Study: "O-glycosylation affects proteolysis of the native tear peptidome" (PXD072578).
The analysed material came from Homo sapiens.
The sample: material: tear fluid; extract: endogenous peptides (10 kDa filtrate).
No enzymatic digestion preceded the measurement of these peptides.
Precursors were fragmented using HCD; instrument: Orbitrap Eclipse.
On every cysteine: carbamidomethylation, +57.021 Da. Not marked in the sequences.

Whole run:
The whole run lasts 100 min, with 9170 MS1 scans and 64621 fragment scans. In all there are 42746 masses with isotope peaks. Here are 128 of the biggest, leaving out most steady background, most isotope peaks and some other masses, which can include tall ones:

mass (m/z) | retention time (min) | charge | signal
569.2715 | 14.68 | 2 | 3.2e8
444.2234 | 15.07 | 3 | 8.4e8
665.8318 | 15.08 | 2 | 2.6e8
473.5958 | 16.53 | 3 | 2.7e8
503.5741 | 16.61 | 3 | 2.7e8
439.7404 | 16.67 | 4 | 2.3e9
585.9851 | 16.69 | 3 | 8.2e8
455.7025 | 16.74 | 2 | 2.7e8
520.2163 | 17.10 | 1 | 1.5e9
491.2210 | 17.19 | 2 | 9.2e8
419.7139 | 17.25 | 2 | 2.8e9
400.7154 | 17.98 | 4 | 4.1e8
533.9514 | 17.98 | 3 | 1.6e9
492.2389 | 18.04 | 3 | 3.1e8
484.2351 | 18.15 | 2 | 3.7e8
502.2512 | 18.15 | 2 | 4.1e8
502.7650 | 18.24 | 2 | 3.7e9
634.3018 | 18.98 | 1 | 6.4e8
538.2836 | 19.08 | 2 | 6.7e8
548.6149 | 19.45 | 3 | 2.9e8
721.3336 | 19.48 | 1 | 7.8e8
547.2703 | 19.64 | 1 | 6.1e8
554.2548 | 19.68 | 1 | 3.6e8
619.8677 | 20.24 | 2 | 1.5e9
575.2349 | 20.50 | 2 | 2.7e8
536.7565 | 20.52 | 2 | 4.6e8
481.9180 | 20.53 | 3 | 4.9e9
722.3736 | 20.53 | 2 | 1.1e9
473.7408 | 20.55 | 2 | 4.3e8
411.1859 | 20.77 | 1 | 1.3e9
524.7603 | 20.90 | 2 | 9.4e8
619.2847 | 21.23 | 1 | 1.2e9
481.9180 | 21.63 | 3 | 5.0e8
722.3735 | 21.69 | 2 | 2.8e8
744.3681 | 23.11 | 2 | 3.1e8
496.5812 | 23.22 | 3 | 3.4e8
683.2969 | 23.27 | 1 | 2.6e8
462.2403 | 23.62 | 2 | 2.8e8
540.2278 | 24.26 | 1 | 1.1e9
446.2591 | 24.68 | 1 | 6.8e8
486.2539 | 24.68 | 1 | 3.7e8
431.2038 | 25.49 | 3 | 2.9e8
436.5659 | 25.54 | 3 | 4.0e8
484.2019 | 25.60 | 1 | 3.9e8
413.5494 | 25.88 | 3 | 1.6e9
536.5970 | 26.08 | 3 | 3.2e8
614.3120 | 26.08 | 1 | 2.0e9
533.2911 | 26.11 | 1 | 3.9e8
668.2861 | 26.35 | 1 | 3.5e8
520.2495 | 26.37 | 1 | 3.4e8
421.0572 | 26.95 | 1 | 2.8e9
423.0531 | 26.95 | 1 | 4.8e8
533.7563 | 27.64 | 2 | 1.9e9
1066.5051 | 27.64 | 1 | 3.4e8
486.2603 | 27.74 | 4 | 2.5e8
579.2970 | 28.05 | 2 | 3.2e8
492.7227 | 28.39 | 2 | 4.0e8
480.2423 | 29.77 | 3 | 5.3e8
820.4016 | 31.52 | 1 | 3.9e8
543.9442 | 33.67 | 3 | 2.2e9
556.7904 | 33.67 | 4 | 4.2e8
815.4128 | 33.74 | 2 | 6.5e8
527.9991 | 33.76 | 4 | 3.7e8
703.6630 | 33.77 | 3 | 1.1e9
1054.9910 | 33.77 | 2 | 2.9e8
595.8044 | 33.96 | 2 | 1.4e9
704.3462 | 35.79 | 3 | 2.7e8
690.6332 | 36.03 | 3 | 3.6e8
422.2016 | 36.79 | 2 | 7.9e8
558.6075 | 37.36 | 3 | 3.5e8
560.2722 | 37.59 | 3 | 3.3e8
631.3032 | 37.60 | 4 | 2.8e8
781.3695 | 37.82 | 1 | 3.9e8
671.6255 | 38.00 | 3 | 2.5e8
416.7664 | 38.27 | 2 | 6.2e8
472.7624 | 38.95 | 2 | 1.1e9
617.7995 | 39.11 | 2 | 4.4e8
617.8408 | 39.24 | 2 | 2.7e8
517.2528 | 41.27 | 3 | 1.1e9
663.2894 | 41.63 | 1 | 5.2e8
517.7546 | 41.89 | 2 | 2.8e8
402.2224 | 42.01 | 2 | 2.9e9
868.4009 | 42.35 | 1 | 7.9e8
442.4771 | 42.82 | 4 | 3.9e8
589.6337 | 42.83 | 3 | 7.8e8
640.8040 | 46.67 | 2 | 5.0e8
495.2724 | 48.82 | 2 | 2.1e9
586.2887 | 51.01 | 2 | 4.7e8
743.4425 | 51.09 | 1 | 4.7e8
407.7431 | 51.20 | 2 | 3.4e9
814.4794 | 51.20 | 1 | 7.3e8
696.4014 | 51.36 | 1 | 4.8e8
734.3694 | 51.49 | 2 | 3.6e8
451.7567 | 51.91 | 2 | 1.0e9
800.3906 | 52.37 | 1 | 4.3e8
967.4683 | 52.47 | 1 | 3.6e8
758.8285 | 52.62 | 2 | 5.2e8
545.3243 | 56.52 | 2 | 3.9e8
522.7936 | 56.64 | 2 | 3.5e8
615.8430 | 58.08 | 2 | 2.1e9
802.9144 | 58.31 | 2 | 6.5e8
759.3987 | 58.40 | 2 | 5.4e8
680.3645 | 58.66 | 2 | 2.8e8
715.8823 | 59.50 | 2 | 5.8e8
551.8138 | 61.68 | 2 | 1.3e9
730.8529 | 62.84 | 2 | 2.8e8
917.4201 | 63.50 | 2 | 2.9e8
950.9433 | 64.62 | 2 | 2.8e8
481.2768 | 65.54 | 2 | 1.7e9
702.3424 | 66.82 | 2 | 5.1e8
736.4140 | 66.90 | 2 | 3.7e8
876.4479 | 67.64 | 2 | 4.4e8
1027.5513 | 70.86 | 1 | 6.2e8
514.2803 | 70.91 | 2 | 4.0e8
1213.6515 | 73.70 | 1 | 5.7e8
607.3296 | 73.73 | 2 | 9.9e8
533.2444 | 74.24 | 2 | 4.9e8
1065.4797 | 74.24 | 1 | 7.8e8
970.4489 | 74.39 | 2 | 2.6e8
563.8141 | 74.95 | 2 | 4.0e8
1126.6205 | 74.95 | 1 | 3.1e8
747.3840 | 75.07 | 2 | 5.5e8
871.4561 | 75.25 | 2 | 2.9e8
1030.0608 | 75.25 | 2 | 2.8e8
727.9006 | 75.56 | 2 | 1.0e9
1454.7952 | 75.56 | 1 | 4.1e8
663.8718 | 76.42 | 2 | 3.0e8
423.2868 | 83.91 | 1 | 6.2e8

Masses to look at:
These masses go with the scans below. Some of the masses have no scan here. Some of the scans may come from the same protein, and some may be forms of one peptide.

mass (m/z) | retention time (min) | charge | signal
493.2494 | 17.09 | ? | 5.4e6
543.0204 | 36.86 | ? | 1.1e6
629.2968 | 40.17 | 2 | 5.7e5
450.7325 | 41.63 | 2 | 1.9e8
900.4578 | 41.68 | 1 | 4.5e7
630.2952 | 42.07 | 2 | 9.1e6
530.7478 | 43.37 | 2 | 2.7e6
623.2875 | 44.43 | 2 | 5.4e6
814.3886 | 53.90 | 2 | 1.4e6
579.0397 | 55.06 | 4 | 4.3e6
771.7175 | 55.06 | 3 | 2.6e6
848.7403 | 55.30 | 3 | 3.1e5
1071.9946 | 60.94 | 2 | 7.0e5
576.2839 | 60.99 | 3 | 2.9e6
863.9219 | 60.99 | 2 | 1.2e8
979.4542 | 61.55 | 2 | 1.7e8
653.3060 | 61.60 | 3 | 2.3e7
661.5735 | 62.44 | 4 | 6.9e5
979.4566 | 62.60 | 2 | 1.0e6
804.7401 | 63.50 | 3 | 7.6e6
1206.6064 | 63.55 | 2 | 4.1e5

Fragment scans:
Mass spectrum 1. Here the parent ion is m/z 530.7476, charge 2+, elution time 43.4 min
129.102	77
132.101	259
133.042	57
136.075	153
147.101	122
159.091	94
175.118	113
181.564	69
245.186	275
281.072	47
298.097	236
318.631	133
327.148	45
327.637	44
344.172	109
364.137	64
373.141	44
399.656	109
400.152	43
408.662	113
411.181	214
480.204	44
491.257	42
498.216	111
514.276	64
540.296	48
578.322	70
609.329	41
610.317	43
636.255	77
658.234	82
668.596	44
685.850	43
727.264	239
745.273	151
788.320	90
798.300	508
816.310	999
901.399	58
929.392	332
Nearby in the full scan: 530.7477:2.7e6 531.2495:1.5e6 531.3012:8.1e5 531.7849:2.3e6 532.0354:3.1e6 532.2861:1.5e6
Fragment ions: y1 at 132.101; a1 at 133.042; y2 at 245.186; b2 at 298.097; b6-H2O²⁺ at 364.137; b6²⁺ at 373.141; b7-H2O²⁺ at 399.656; b7²⁺ at 408.662; b3 at 411.181; b4-H2O at 480.204; b4 at 498.216; b5 at 658.234; b6-H2O at 727.264; b6 at 745.273; a7 at 788.320; b7-H2O at 798.300; b7 at 816.310; a8 at 901.399; b8 at 929.392
Assignment: CHLSCSALL [99%]
Source protein: Lysozyme C (LYZ, P61626)

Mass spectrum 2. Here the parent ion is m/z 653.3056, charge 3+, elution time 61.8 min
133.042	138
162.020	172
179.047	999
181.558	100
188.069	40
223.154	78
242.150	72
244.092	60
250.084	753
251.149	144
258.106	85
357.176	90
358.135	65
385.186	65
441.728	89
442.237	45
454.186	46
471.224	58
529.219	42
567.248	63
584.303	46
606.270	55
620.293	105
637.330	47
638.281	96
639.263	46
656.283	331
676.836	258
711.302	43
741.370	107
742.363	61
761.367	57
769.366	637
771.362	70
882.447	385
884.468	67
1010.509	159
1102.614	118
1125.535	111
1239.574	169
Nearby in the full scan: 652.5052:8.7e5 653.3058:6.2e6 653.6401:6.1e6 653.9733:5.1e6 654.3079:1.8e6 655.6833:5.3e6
Fragment ions: C(cam) immonium at 133.042; y1 at 179.047; a2 at 223.154; int LQ at 242.150; int QD at 244.092; y2 at 250.084; b2 at 251.149; int ADA at 258.106; int LQD at 357.176; int QDN at 358.135; b7²⁺ at 385.186; b8²⁺ at 441.728; b11²⁺ at 620.293; b6 at 656.283; b12²⁺ at 676.836; a7 at 741.370; b7 at 769.366; b8 at 882.447; b9 at 1010.509; b10 at 1125.535; b11 at 1239.574
Assignment: HLSCSALLQDNIADAVAC [99%]
Source protein: Lysozyme C (LYZ, P61626)

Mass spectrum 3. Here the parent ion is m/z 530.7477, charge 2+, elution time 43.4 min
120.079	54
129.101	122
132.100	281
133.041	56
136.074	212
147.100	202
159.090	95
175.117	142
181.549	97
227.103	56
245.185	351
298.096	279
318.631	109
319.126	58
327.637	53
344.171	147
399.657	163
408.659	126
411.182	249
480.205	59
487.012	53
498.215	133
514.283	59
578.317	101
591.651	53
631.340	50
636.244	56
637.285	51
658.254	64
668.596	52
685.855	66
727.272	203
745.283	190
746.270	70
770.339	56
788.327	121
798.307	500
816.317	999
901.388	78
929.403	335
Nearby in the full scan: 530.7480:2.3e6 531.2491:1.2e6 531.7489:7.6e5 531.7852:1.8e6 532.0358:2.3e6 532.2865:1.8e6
The same precursor as scan 1 and at about the same time. Recurring here: that scan's b3, b4, b6, b7, b7²⁺, b8, y1 and y2.
Fragment ions: y1 at 132.100; a1 at 133.041; y2 at 245.185; b2 at 298.096; b7-H2O²⁺ at 399.657; b7²⁺ at 408.659; b3 at 411.182; b4-H2O at 480.205; b4 at 498.215; b5 at 658.254; b6-H2O at 727.272; b6 at 745.283; b7-H2O at 798.307; b7 at 816.317; b8 at 929.403
Assignment: CHLSCSALL [99%]
Source protein: Lysozyme C (LYZ, P61626)

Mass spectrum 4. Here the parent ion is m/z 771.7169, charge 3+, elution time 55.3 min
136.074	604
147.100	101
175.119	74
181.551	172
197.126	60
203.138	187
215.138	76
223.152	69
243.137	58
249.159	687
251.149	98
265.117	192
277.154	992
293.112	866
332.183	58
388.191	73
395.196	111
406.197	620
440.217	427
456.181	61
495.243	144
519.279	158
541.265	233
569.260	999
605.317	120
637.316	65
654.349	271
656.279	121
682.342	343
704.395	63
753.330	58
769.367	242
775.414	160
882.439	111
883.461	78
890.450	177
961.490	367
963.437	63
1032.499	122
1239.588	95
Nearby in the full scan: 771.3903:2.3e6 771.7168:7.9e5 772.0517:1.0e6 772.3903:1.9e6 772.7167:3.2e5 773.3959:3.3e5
Against scan 2, this peptide measures about 355.23 Da heavier. Recurring here: that scan's b2, b6, b7, b8 and b11. Moved by the same mass: scan 2's y2 to 605.317 (y5 here).
Fragment ions: y1 at 175.119; a2 at 223.152; b2 at 251.149; y5 at 605.317; b6 at 656.279; y6 at 704.395; b7 at 769.367; y7 at 775.414; b8 at 882.439; y8 at 890.450; y9 at 961.490; b11 at 1239.588
Assignment: HLSCSALLQDNIADAVACAKR [99%]
Source protein: Lysozyme C (LYZ, P61626)

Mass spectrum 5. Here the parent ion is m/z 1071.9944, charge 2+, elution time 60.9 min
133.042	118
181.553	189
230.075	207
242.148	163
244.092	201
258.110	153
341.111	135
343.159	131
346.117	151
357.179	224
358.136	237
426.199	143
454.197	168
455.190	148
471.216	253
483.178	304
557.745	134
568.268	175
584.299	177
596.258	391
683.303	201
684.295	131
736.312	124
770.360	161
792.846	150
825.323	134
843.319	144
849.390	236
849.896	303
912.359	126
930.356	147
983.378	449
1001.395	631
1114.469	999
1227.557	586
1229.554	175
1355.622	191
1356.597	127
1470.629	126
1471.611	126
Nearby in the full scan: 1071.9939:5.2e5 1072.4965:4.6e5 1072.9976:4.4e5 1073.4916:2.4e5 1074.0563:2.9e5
Fragment ions: C(cam) immonium at 133.042; int DN at 230.075; y3-H2O at 242.148; int QD at 244.092; int ADA at 258.110; int DNI at 343.159; b3 at 346.117; y4-H2O at 357.179; int QDN at 358.136; int LQDN at 471.216; b4 at 483.178; b10²⁺ at 557.745; a5 at 568.268; b5 at 596.258; b6 at 683.303; y8-H2O at 770.360; b14²⁺ at 792.846; b7-H2O at 825.323; b7 at 843.319; b15²⁺ at 849.390; b15²⁺ iso1 at 849.896; b8-H2O at 912.359; b8 at 930.356; b9-H2O at 983.378; b9 at 1001.395; b10 at 1114.469; b11 at 1227.557; b12 at 1355.622; b13 at 1470.629
Assignment: NACHLSCSALLQDNIADAVA [99%]
Source protein: Lysozyme C (LYZ, P61626)

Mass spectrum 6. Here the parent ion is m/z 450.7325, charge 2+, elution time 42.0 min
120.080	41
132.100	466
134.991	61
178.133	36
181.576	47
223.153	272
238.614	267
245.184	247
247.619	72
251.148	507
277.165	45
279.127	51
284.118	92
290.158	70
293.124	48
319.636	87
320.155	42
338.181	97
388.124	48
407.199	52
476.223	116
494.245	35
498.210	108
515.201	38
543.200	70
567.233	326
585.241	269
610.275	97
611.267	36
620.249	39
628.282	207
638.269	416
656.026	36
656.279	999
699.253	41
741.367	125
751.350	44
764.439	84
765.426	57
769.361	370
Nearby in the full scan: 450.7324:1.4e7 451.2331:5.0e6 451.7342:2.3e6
Compared with scan 1, the neutral mass is about 160.03 Da lighter. Recurring here: scan 1's y1 and y2. Moved by the same mass, divided by the ion's charge: scan 1's b3 to 251.148 (b2 here), b4 to 338.181 (b3 here), b5 to 498.210 (b4 here), b6 to 585.241 (b5 here), b6²⁺ to 293.124 (b5²⁺ here).
Fragment ions: y1 at 132.100; a2 at 223.153; y2 at 245.184; b2 at 251.148; b5-H2O²⁺ at 284.118; b5²⁺ at 293.124; b6-H2O²⁺ at 319.636; b3 at 338.181; b4 at 498.210; b5-H2O at 567.233; b5 at 585.241; a6 at 628.282; b6-H2O at 638.269; b6 at 656.279; a7 at 741.367; b7-H2O at 751.350; b7 at 769.361
Assignment: HLSCSALL [99%]
Source protein: Lysozyme C (LYZ, P61626)

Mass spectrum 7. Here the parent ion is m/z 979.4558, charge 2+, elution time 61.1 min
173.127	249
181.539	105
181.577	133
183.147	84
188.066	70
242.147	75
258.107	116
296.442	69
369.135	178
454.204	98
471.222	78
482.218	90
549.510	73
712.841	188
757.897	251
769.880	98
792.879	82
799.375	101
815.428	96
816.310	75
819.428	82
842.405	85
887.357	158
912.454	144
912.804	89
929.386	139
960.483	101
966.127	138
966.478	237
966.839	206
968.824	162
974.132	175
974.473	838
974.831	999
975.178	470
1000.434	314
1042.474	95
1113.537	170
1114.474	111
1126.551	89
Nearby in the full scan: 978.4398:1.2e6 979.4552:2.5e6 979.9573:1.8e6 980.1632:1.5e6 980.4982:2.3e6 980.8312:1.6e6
Fragment ions: b3 at 369.135; b4 at 482.218; b7 at 816.310; b8 at 887.357; b9 at 1000.434; b10 at 1113.537
Assignment: ACHLSCSALLQDNIADAV [90%]
Source protein: Lysozyme C (LYZ, P61626)

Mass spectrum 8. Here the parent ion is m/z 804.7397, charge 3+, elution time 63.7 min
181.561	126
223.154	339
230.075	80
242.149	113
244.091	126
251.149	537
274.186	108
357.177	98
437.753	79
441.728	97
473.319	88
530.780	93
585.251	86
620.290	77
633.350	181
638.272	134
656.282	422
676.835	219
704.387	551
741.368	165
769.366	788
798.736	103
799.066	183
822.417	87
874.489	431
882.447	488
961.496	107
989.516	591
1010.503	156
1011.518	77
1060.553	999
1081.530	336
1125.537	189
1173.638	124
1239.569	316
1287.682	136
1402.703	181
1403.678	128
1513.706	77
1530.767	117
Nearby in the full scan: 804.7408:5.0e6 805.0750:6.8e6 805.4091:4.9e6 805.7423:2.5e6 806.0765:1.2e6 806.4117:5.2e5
Compared with scan 4, the neutral mass is about 99.07 Da heavier. Shared peaks include that scan's b2, b6, b7, b8 and b11. Shifted by that mass: that scan's y1 to 274.186 (y2 here), y5 to 704.387 (y6 here), y7 to 874.489 (y8 here), y8 to 989.516 (y9 here), y9 to 1060.553 (y10 here).
Fragment ions: a2 at 223.154; int DN at 230.075; int LQ at 242.149; int QD at 244.091; b2 at 251.149; y2 at 274.186; int LQD at 357.177; y8²⁺ at 437.753; b8²⁺ at 441.728; y4 at 473.319; y10²⁺ at 530.780; b5 at 585.251; b11²⁺ at 620.290; y5 at 633.350; b6-H2O at 638.272; b6 at 656.282; b12²⁺ at 676.835; y6 at 704.387; a7 at 741.368; b7 at 769.366; precursor-H2O³⁺ at 798.736; precursor-NH3³⁺ at 799.066; y15²⁺ at 822.417; y8 at 874.489; b8 at 882.447; y9 at 989.516; b9 at 1010.503; y10 at 1060.553; y20²⁺ at 1081.530; b10 at 1125.537; y11 at 1173.638; b11 at 1239.569; y12 at 1287.682; y13 at 1402.703; y14 at 1530.767
Assignment: HLSCSALLQDNIADAVACAKRV [99%]
Source protein: Lysozyme C (LYZ, P61626)

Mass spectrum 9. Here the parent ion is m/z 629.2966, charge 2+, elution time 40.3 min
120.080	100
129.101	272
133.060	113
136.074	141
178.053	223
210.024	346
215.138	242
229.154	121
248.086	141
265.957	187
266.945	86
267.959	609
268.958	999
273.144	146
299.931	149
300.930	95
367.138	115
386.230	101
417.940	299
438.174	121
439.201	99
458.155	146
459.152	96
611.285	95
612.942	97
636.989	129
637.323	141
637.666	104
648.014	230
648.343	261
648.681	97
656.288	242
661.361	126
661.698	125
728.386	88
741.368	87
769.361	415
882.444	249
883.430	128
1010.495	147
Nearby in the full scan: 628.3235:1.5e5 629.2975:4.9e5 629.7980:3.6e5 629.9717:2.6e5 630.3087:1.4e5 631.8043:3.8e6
Relative to scan 2, this peptide measures about 700.32 Da lighter. Recurring here: that scan's b7, b8 and b9.
Fragment ions: y1 at 133.060; y2 at 248.086; a7 at 741.368; b7 at 769.361; b8 at 882.444; b9 at 1010.495
Assignment: HLSCSALLQDN [99%]
Source protein: Lysozyme C (LYZ, P61626)

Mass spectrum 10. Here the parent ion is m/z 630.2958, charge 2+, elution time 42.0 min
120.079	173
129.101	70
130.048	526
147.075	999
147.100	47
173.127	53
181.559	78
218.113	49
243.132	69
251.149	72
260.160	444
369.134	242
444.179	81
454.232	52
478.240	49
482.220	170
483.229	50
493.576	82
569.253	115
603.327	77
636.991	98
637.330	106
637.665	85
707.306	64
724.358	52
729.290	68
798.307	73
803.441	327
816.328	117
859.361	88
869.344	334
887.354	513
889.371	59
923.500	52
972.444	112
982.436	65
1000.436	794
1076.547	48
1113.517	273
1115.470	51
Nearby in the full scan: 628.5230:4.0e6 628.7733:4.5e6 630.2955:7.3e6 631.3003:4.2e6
Against scan 7, the neutral mass is about 698.32 Da lighter. The peaks in common include that scan's b3, b4, b7, b8, b9 and b10.
Fragment ions: y1-NH3 at 130.048; y1 at 147.075; y2-NH3 at 243.132; int HL at 251.149; y2 at 260.160; b3 at 369.134; b8²⁺ at 444.179; b4 at 482.220; b5 at 569.253; b6 at 729.290; b7-H2O at 798.307; b7 at 816.328; a8 at 859.361; b8-H2O at 869.344; b8 at 887.354; a9 at 972.444; b9-H2O at 982.436; b9 at 1000.436; b10 at 1113.517
Assignment: ACHLSCSALLQ [99%]
Source protein: Lysozyme C (LYZ, P61626)

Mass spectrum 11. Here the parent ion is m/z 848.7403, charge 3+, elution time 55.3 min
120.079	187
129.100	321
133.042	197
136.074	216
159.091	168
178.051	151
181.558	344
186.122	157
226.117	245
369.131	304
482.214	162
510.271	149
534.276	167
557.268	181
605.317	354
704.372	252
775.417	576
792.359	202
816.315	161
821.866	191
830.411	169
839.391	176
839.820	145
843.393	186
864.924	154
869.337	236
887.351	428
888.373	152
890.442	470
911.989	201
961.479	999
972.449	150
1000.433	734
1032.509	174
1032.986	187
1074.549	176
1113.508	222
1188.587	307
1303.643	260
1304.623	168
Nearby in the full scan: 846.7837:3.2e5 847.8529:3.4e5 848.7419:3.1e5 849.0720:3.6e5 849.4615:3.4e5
Against scan 4, this peptide measures about 231.07 Da heavier. The peaks in common include that scan's y5, y7, y8 and y9. Moved by the same mass: that scan's b2 to 482.214 (b4 here), b6 to 887.351 (b8 here), b7 to 1000.433 (b9 here), b8 to 1113.508 (b10 here).
Fragment ions: C(cam) immonium at 133.042; b3 at 369.131; b4 at 482.214; y4 at 534.276; b10²⁺ at 557.268; y5 at 605.317; y6 at 704.372; y7 at 775.417; b14²⁺ at 792.359; b7 at 816.315; b8-H2O at 869.337; b8 at 887.351; y8 at 890.442; y9 at 961.479; b9 at 1000.433; y10 at 1074.549; b10 at 1113.508; y11 at 1188.587; y12 at 1303.643
Assignment: ACHLSCSALLQDNIADAVACAKR [99%]
Source protein: Lysozyme C (LYZ, P61626)

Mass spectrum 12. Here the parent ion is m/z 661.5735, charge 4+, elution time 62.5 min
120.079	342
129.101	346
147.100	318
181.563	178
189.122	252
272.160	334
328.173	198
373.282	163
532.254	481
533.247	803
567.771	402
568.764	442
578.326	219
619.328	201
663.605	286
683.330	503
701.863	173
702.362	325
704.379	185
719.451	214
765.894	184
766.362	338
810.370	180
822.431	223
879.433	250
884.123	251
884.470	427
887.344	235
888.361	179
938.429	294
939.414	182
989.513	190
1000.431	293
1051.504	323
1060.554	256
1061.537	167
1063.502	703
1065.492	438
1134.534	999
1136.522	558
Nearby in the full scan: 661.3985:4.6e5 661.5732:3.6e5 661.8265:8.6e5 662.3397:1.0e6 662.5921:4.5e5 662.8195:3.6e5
Compared with scan 11, this peptide measures about 99.07 Da heavier. Recurring here: scan 11's b8 and b9. Shifted by that mass: that scan's y5 to 704.379 (y6 here), y8 to 989.513 (y9 here), y9 to 1060.554 (y10 here).
Fragment ions: y11-H2O²⁺ at 578.326; y13²⁺ at 701.863; y6 at 704.379; y14²⁺ at 765.894; y15²⁺ at 822.431; b8 at 887.344; y9 at 989.513; b9 at 1000.431; y10 at 1060.554
Assignment: ACHLSCSALLQDNIADAVACAKRV [90%]
Source protein: Lysozyme C (LYZ, P61626)

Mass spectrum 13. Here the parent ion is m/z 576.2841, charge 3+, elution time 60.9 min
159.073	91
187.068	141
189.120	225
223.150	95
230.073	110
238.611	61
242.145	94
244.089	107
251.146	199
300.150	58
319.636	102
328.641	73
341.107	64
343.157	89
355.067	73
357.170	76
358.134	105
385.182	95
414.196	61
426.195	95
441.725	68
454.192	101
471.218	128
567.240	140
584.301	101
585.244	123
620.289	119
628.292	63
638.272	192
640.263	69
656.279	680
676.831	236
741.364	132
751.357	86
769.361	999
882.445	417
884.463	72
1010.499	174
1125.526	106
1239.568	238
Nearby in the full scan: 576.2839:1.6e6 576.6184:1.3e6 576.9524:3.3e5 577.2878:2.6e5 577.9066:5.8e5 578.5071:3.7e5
Relative to scan 2, this peptide measures about 231.06 Da lighter. Recurring here: that scan's b7²⁺, b8, b8²⁺, b9, b10, b11, b11²⁺ and b12²⁺.
Fragment ions: int SA at 159.073; int AD at 187.068; y2 at 189.120; a2 at 223.150; int DN at 230.073; int QD at 244.089; b2 at 251.146; b6-H2O²⁺ at 319.636; b6²⁺ at 328.641; int DNI at 343.157; y4-H2O at 357.170; int QDN at 358.134; b7²⁺ at 385.182; int DNIA at 414.196; b8²⁺ at 441.725; int LQDN at 471.218; b5-H2O at 567.240; y6-H2O at 584.301; b5 at 585.244; b11²⁺ at 620.289; b6-H2O at 638.272; b6 at 656.279; b12²⁺ at 676.831; a7 at 741.364; b7-H2O at 751.357; b7 at 769.361; b8 at 882.445; b9 at 1010.499; b10 at 1125.526; b11 at 1239.568
Assignment: HLSCSALLQDNIADAV [99%]
Source protein: Lysozyme C (LYZ, P61626)

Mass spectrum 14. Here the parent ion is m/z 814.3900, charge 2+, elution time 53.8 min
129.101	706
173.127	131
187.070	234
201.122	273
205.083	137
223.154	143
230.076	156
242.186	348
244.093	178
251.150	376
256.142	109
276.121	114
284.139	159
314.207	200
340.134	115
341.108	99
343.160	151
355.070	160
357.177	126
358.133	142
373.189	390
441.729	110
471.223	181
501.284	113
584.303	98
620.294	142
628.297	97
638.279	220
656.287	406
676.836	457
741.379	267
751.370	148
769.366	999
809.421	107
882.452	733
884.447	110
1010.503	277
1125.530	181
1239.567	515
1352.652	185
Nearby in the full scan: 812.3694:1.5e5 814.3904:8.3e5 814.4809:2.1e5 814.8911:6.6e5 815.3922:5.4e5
Compared with scan 13, this peptide measures about 99.07 Da lighter. Shared peaks include scan 13's b7, b8, b8²⁺, b9, b10, b11, b11²⁺ and b12²⁺.
Fragment ions: int LS-CO at 173.127; y2-H2O at 187.070; int LS at 201.122; y2 at 205.083; a2 at 223.154; int DN at 230.076; int QD at 244.093; b2 at 251.150; y3 at 276.121; int DNI at 343.160; int LQD at 357.177; int QDN at 358.133; b8²⁺ at 441.729; int LQDN at 471.223; b11²⁺ at 620.294; b6-H2O at 638.279; b6 at 656.287; b12²⁺ at 676.836; b7-H2O at 751.370; b7 at 769.366; b8 at 882.452; b9 at 1010.503; b10 at 1125.530; b11 at 1239.567; b12 at 1352.652
Assignment: HLSCSALLQDNIADA [99%]
Source protein: Lysozyme C (LYZ, P61626)

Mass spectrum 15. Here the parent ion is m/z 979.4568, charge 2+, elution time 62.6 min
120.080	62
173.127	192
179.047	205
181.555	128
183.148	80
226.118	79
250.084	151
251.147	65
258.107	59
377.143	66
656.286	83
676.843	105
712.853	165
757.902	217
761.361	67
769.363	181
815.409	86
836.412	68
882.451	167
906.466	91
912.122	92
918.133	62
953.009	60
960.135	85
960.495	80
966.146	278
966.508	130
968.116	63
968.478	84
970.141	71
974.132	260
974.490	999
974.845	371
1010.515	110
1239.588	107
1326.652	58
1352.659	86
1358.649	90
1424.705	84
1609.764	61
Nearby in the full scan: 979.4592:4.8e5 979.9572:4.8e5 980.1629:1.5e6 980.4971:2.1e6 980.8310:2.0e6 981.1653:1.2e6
Same neutral mass as scan 2, in a different charge state. Shared peaks include scan 2's b6, b7, b8, b9, b11, b12²⁺, y1 and y2.
Fragment ions: y1 at 179.047; y2 at 250.084; b2 at 251.147; int ADA at 258.107; b6 at 656.286; b12²⁺ at 676.843; b14-NH3²⁺ at 761.361; b7 at 769.363; b8 at 882.451; b9 at 1010.515; b11 at 1239.588; b12 at 1352.659; b15 at 1609.764
Assignment: HLSCSALLQDNIADAVAC [99%]
Source protein: Lysozyme C (LYZ, P61626)

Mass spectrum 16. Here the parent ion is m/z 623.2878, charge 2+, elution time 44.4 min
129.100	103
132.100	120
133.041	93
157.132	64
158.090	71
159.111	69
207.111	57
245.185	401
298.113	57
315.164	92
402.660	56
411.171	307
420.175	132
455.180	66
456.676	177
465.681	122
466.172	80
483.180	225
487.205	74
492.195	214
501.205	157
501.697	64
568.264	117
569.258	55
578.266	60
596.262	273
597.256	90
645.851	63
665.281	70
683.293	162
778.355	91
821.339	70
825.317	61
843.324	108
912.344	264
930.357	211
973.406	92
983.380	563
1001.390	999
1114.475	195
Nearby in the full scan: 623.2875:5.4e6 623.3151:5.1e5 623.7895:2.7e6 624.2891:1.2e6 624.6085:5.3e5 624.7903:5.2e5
Relative to scan 3, this peptide measures about 185.08 Da heavier. Recurring here: that scan's y1 and y2. Shifted by that mass: that scan's b2 to 483.180 (b4 here), b3 to 596.262 (b5 here), b4 to 683.293 (b6 here), b5 to 843.324 (b7 here), b6 to 930.357 (b8 here).
Fragment ions: y1 at 132.100; a2 at 158.090; y2 at 245.185; a4 at 455.180; b8-H2O²⁺ at 456.676; b8²⁺ at 465.681; b4 at 483.180; b9-H2O²⁺ at 492.195; b9²⁺ at 501.205; a5 at 568.264; b5 at 596.262; b6-H2O at 665.281; b6 at 683.293; b7-H2O at 825.317; b7 at 843.324; b8-H2O at 912.344; b8 at 930.357; b9-H2O at 983.380; b9 at 1001.390; b10 at 1114.475
Assignment: NACHLSCSALL [99%]
Source protein: Lysozyme C (LYZ, P61626)

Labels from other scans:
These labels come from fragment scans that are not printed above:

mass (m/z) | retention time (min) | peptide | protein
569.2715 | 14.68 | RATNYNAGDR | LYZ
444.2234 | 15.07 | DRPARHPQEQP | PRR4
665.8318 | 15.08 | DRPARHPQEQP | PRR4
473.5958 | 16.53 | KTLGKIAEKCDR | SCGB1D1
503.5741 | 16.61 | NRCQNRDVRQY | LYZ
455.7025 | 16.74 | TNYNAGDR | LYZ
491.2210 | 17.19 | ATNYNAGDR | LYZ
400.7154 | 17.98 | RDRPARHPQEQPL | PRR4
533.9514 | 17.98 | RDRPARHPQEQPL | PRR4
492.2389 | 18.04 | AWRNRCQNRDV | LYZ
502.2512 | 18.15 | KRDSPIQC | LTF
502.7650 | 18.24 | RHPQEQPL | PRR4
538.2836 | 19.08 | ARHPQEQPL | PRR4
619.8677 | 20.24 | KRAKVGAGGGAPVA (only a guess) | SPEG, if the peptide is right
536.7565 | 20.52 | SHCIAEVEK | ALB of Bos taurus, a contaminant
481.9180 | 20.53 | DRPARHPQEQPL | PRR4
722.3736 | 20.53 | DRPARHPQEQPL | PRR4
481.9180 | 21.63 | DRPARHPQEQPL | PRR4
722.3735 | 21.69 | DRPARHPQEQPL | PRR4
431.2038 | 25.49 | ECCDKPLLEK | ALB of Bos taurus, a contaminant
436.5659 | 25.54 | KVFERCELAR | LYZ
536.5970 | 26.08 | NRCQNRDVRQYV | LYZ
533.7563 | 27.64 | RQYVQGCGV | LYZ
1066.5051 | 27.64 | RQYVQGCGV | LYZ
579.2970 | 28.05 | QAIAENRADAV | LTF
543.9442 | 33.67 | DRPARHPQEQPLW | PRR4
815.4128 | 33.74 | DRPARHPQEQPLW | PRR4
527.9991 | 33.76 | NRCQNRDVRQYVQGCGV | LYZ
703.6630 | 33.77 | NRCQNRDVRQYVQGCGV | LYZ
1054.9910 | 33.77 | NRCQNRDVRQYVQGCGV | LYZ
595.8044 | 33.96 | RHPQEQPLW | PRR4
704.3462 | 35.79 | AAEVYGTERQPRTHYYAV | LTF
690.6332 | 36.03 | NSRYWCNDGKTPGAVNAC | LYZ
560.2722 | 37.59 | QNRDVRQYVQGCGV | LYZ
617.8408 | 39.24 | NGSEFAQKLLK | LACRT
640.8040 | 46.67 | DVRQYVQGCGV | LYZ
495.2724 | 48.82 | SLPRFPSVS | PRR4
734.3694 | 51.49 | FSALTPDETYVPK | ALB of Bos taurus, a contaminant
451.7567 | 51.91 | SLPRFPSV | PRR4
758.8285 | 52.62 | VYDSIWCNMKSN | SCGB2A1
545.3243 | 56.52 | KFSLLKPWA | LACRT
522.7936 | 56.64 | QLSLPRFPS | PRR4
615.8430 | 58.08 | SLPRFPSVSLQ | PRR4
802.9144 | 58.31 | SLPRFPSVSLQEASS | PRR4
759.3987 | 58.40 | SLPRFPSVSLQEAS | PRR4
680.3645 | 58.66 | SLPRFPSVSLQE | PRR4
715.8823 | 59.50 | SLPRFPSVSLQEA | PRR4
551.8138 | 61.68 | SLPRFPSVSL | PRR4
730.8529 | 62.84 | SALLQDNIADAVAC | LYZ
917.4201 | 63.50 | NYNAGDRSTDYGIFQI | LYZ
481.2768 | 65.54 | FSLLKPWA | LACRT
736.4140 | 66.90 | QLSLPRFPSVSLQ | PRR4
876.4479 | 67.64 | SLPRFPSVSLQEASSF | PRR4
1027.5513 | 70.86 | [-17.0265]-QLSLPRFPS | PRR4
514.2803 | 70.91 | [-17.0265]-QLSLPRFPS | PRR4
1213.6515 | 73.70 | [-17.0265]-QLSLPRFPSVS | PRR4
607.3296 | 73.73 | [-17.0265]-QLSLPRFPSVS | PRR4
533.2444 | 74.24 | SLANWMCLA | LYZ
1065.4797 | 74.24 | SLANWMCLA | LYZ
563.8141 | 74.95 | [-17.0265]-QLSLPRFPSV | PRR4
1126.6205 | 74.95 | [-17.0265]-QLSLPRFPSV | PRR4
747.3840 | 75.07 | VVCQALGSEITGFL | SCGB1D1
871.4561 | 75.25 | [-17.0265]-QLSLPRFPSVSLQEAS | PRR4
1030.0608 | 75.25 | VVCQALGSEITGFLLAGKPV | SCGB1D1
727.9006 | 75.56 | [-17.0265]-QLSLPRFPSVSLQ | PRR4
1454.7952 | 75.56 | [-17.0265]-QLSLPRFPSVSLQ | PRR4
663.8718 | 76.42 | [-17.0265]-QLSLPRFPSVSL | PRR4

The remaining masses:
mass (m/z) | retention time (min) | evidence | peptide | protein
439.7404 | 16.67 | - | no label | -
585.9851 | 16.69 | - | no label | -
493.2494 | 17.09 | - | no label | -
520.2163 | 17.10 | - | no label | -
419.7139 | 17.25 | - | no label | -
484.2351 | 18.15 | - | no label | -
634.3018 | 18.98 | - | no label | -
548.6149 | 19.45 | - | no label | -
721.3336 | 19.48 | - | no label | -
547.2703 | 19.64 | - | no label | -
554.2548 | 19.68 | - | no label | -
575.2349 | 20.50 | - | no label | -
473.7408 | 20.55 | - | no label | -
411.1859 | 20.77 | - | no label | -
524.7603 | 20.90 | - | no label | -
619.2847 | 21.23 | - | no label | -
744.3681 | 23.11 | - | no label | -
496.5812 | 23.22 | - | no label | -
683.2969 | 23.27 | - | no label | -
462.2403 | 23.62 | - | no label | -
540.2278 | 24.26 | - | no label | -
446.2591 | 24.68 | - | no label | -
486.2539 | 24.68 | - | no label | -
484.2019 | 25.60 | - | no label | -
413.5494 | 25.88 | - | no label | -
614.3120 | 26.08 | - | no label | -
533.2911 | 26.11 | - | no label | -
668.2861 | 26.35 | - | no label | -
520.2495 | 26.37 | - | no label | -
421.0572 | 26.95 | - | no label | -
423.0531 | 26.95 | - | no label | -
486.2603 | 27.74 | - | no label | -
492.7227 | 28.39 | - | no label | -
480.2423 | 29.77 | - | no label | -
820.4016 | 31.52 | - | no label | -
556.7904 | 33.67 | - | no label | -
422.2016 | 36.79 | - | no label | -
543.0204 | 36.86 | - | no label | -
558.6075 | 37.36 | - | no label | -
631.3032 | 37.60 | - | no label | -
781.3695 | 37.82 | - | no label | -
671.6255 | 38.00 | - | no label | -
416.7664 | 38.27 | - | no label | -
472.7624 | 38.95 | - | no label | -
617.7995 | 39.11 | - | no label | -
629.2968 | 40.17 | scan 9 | HLSCSALLQDN | LYZ
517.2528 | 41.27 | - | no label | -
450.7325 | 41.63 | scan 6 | HLSCSALL | LYZ
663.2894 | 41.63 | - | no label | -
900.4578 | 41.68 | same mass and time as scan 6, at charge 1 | HLSCSALL | LYZ
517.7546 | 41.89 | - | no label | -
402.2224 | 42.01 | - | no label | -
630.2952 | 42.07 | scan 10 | ACHLSCSALLQ | LYZ
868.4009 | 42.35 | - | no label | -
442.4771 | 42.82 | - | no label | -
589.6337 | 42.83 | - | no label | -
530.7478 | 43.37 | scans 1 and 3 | CHLSCSALL | LYZ
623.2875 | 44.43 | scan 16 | NACHLSCSALL | LYZ
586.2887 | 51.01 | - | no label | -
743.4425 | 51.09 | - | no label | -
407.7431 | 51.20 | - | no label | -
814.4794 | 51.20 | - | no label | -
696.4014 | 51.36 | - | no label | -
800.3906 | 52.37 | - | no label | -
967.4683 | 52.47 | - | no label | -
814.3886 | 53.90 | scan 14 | HLSCSALLQDNIADA | LYZ
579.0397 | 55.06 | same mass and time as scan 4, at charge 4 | HLSCSALLQDNIADAVACAKR | LYZ
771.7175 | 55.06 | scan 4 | HLSCSALLQDNIADAVACAKR | LYZ
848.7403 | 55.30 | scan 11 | ACHLSCSALLQDNIADAVACAKR | LYZ
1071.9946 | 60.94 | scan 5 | NACHLSCSALLQDNIADAVA | LYZ
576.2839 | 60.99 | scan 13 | HLSCSALLQDNIADAV | LYZ
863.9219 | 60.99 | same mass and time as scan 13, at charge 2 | HLSCSALLQDNIADAV | LYZ
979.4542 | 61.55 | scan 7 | ACHLSCSALLQDNIADAV | LYZ
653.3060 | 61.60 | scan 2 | HLSCSALLQDNIADAVAC | LYZ
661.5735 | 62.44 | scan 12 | ACHLSCSALLQDNIADAVACAKRV | LYZ
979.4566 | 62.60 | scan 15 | HLSCSALLQDNIADAVAC | LYZ
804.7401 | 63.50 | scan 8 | HLSCSALLQDNIADAVACAKRV | LYZ
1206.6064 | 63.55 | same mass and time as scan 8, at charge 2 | HLSCSALLQDNIADAVACAKRV | LYZ
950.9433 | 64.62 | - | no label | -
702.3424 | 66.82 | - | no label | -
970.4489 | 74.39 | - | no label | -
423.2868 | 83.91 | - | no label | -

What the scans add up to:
- Scans 1, 2, 3, 4, 5, 6, 7, 8, 9, 10, 11, 12, 13, 14, 15 and 16: 14 peptides of Lysozyme C (LYZ, P61626). These scans cover residues 93-117 of its 148 residues.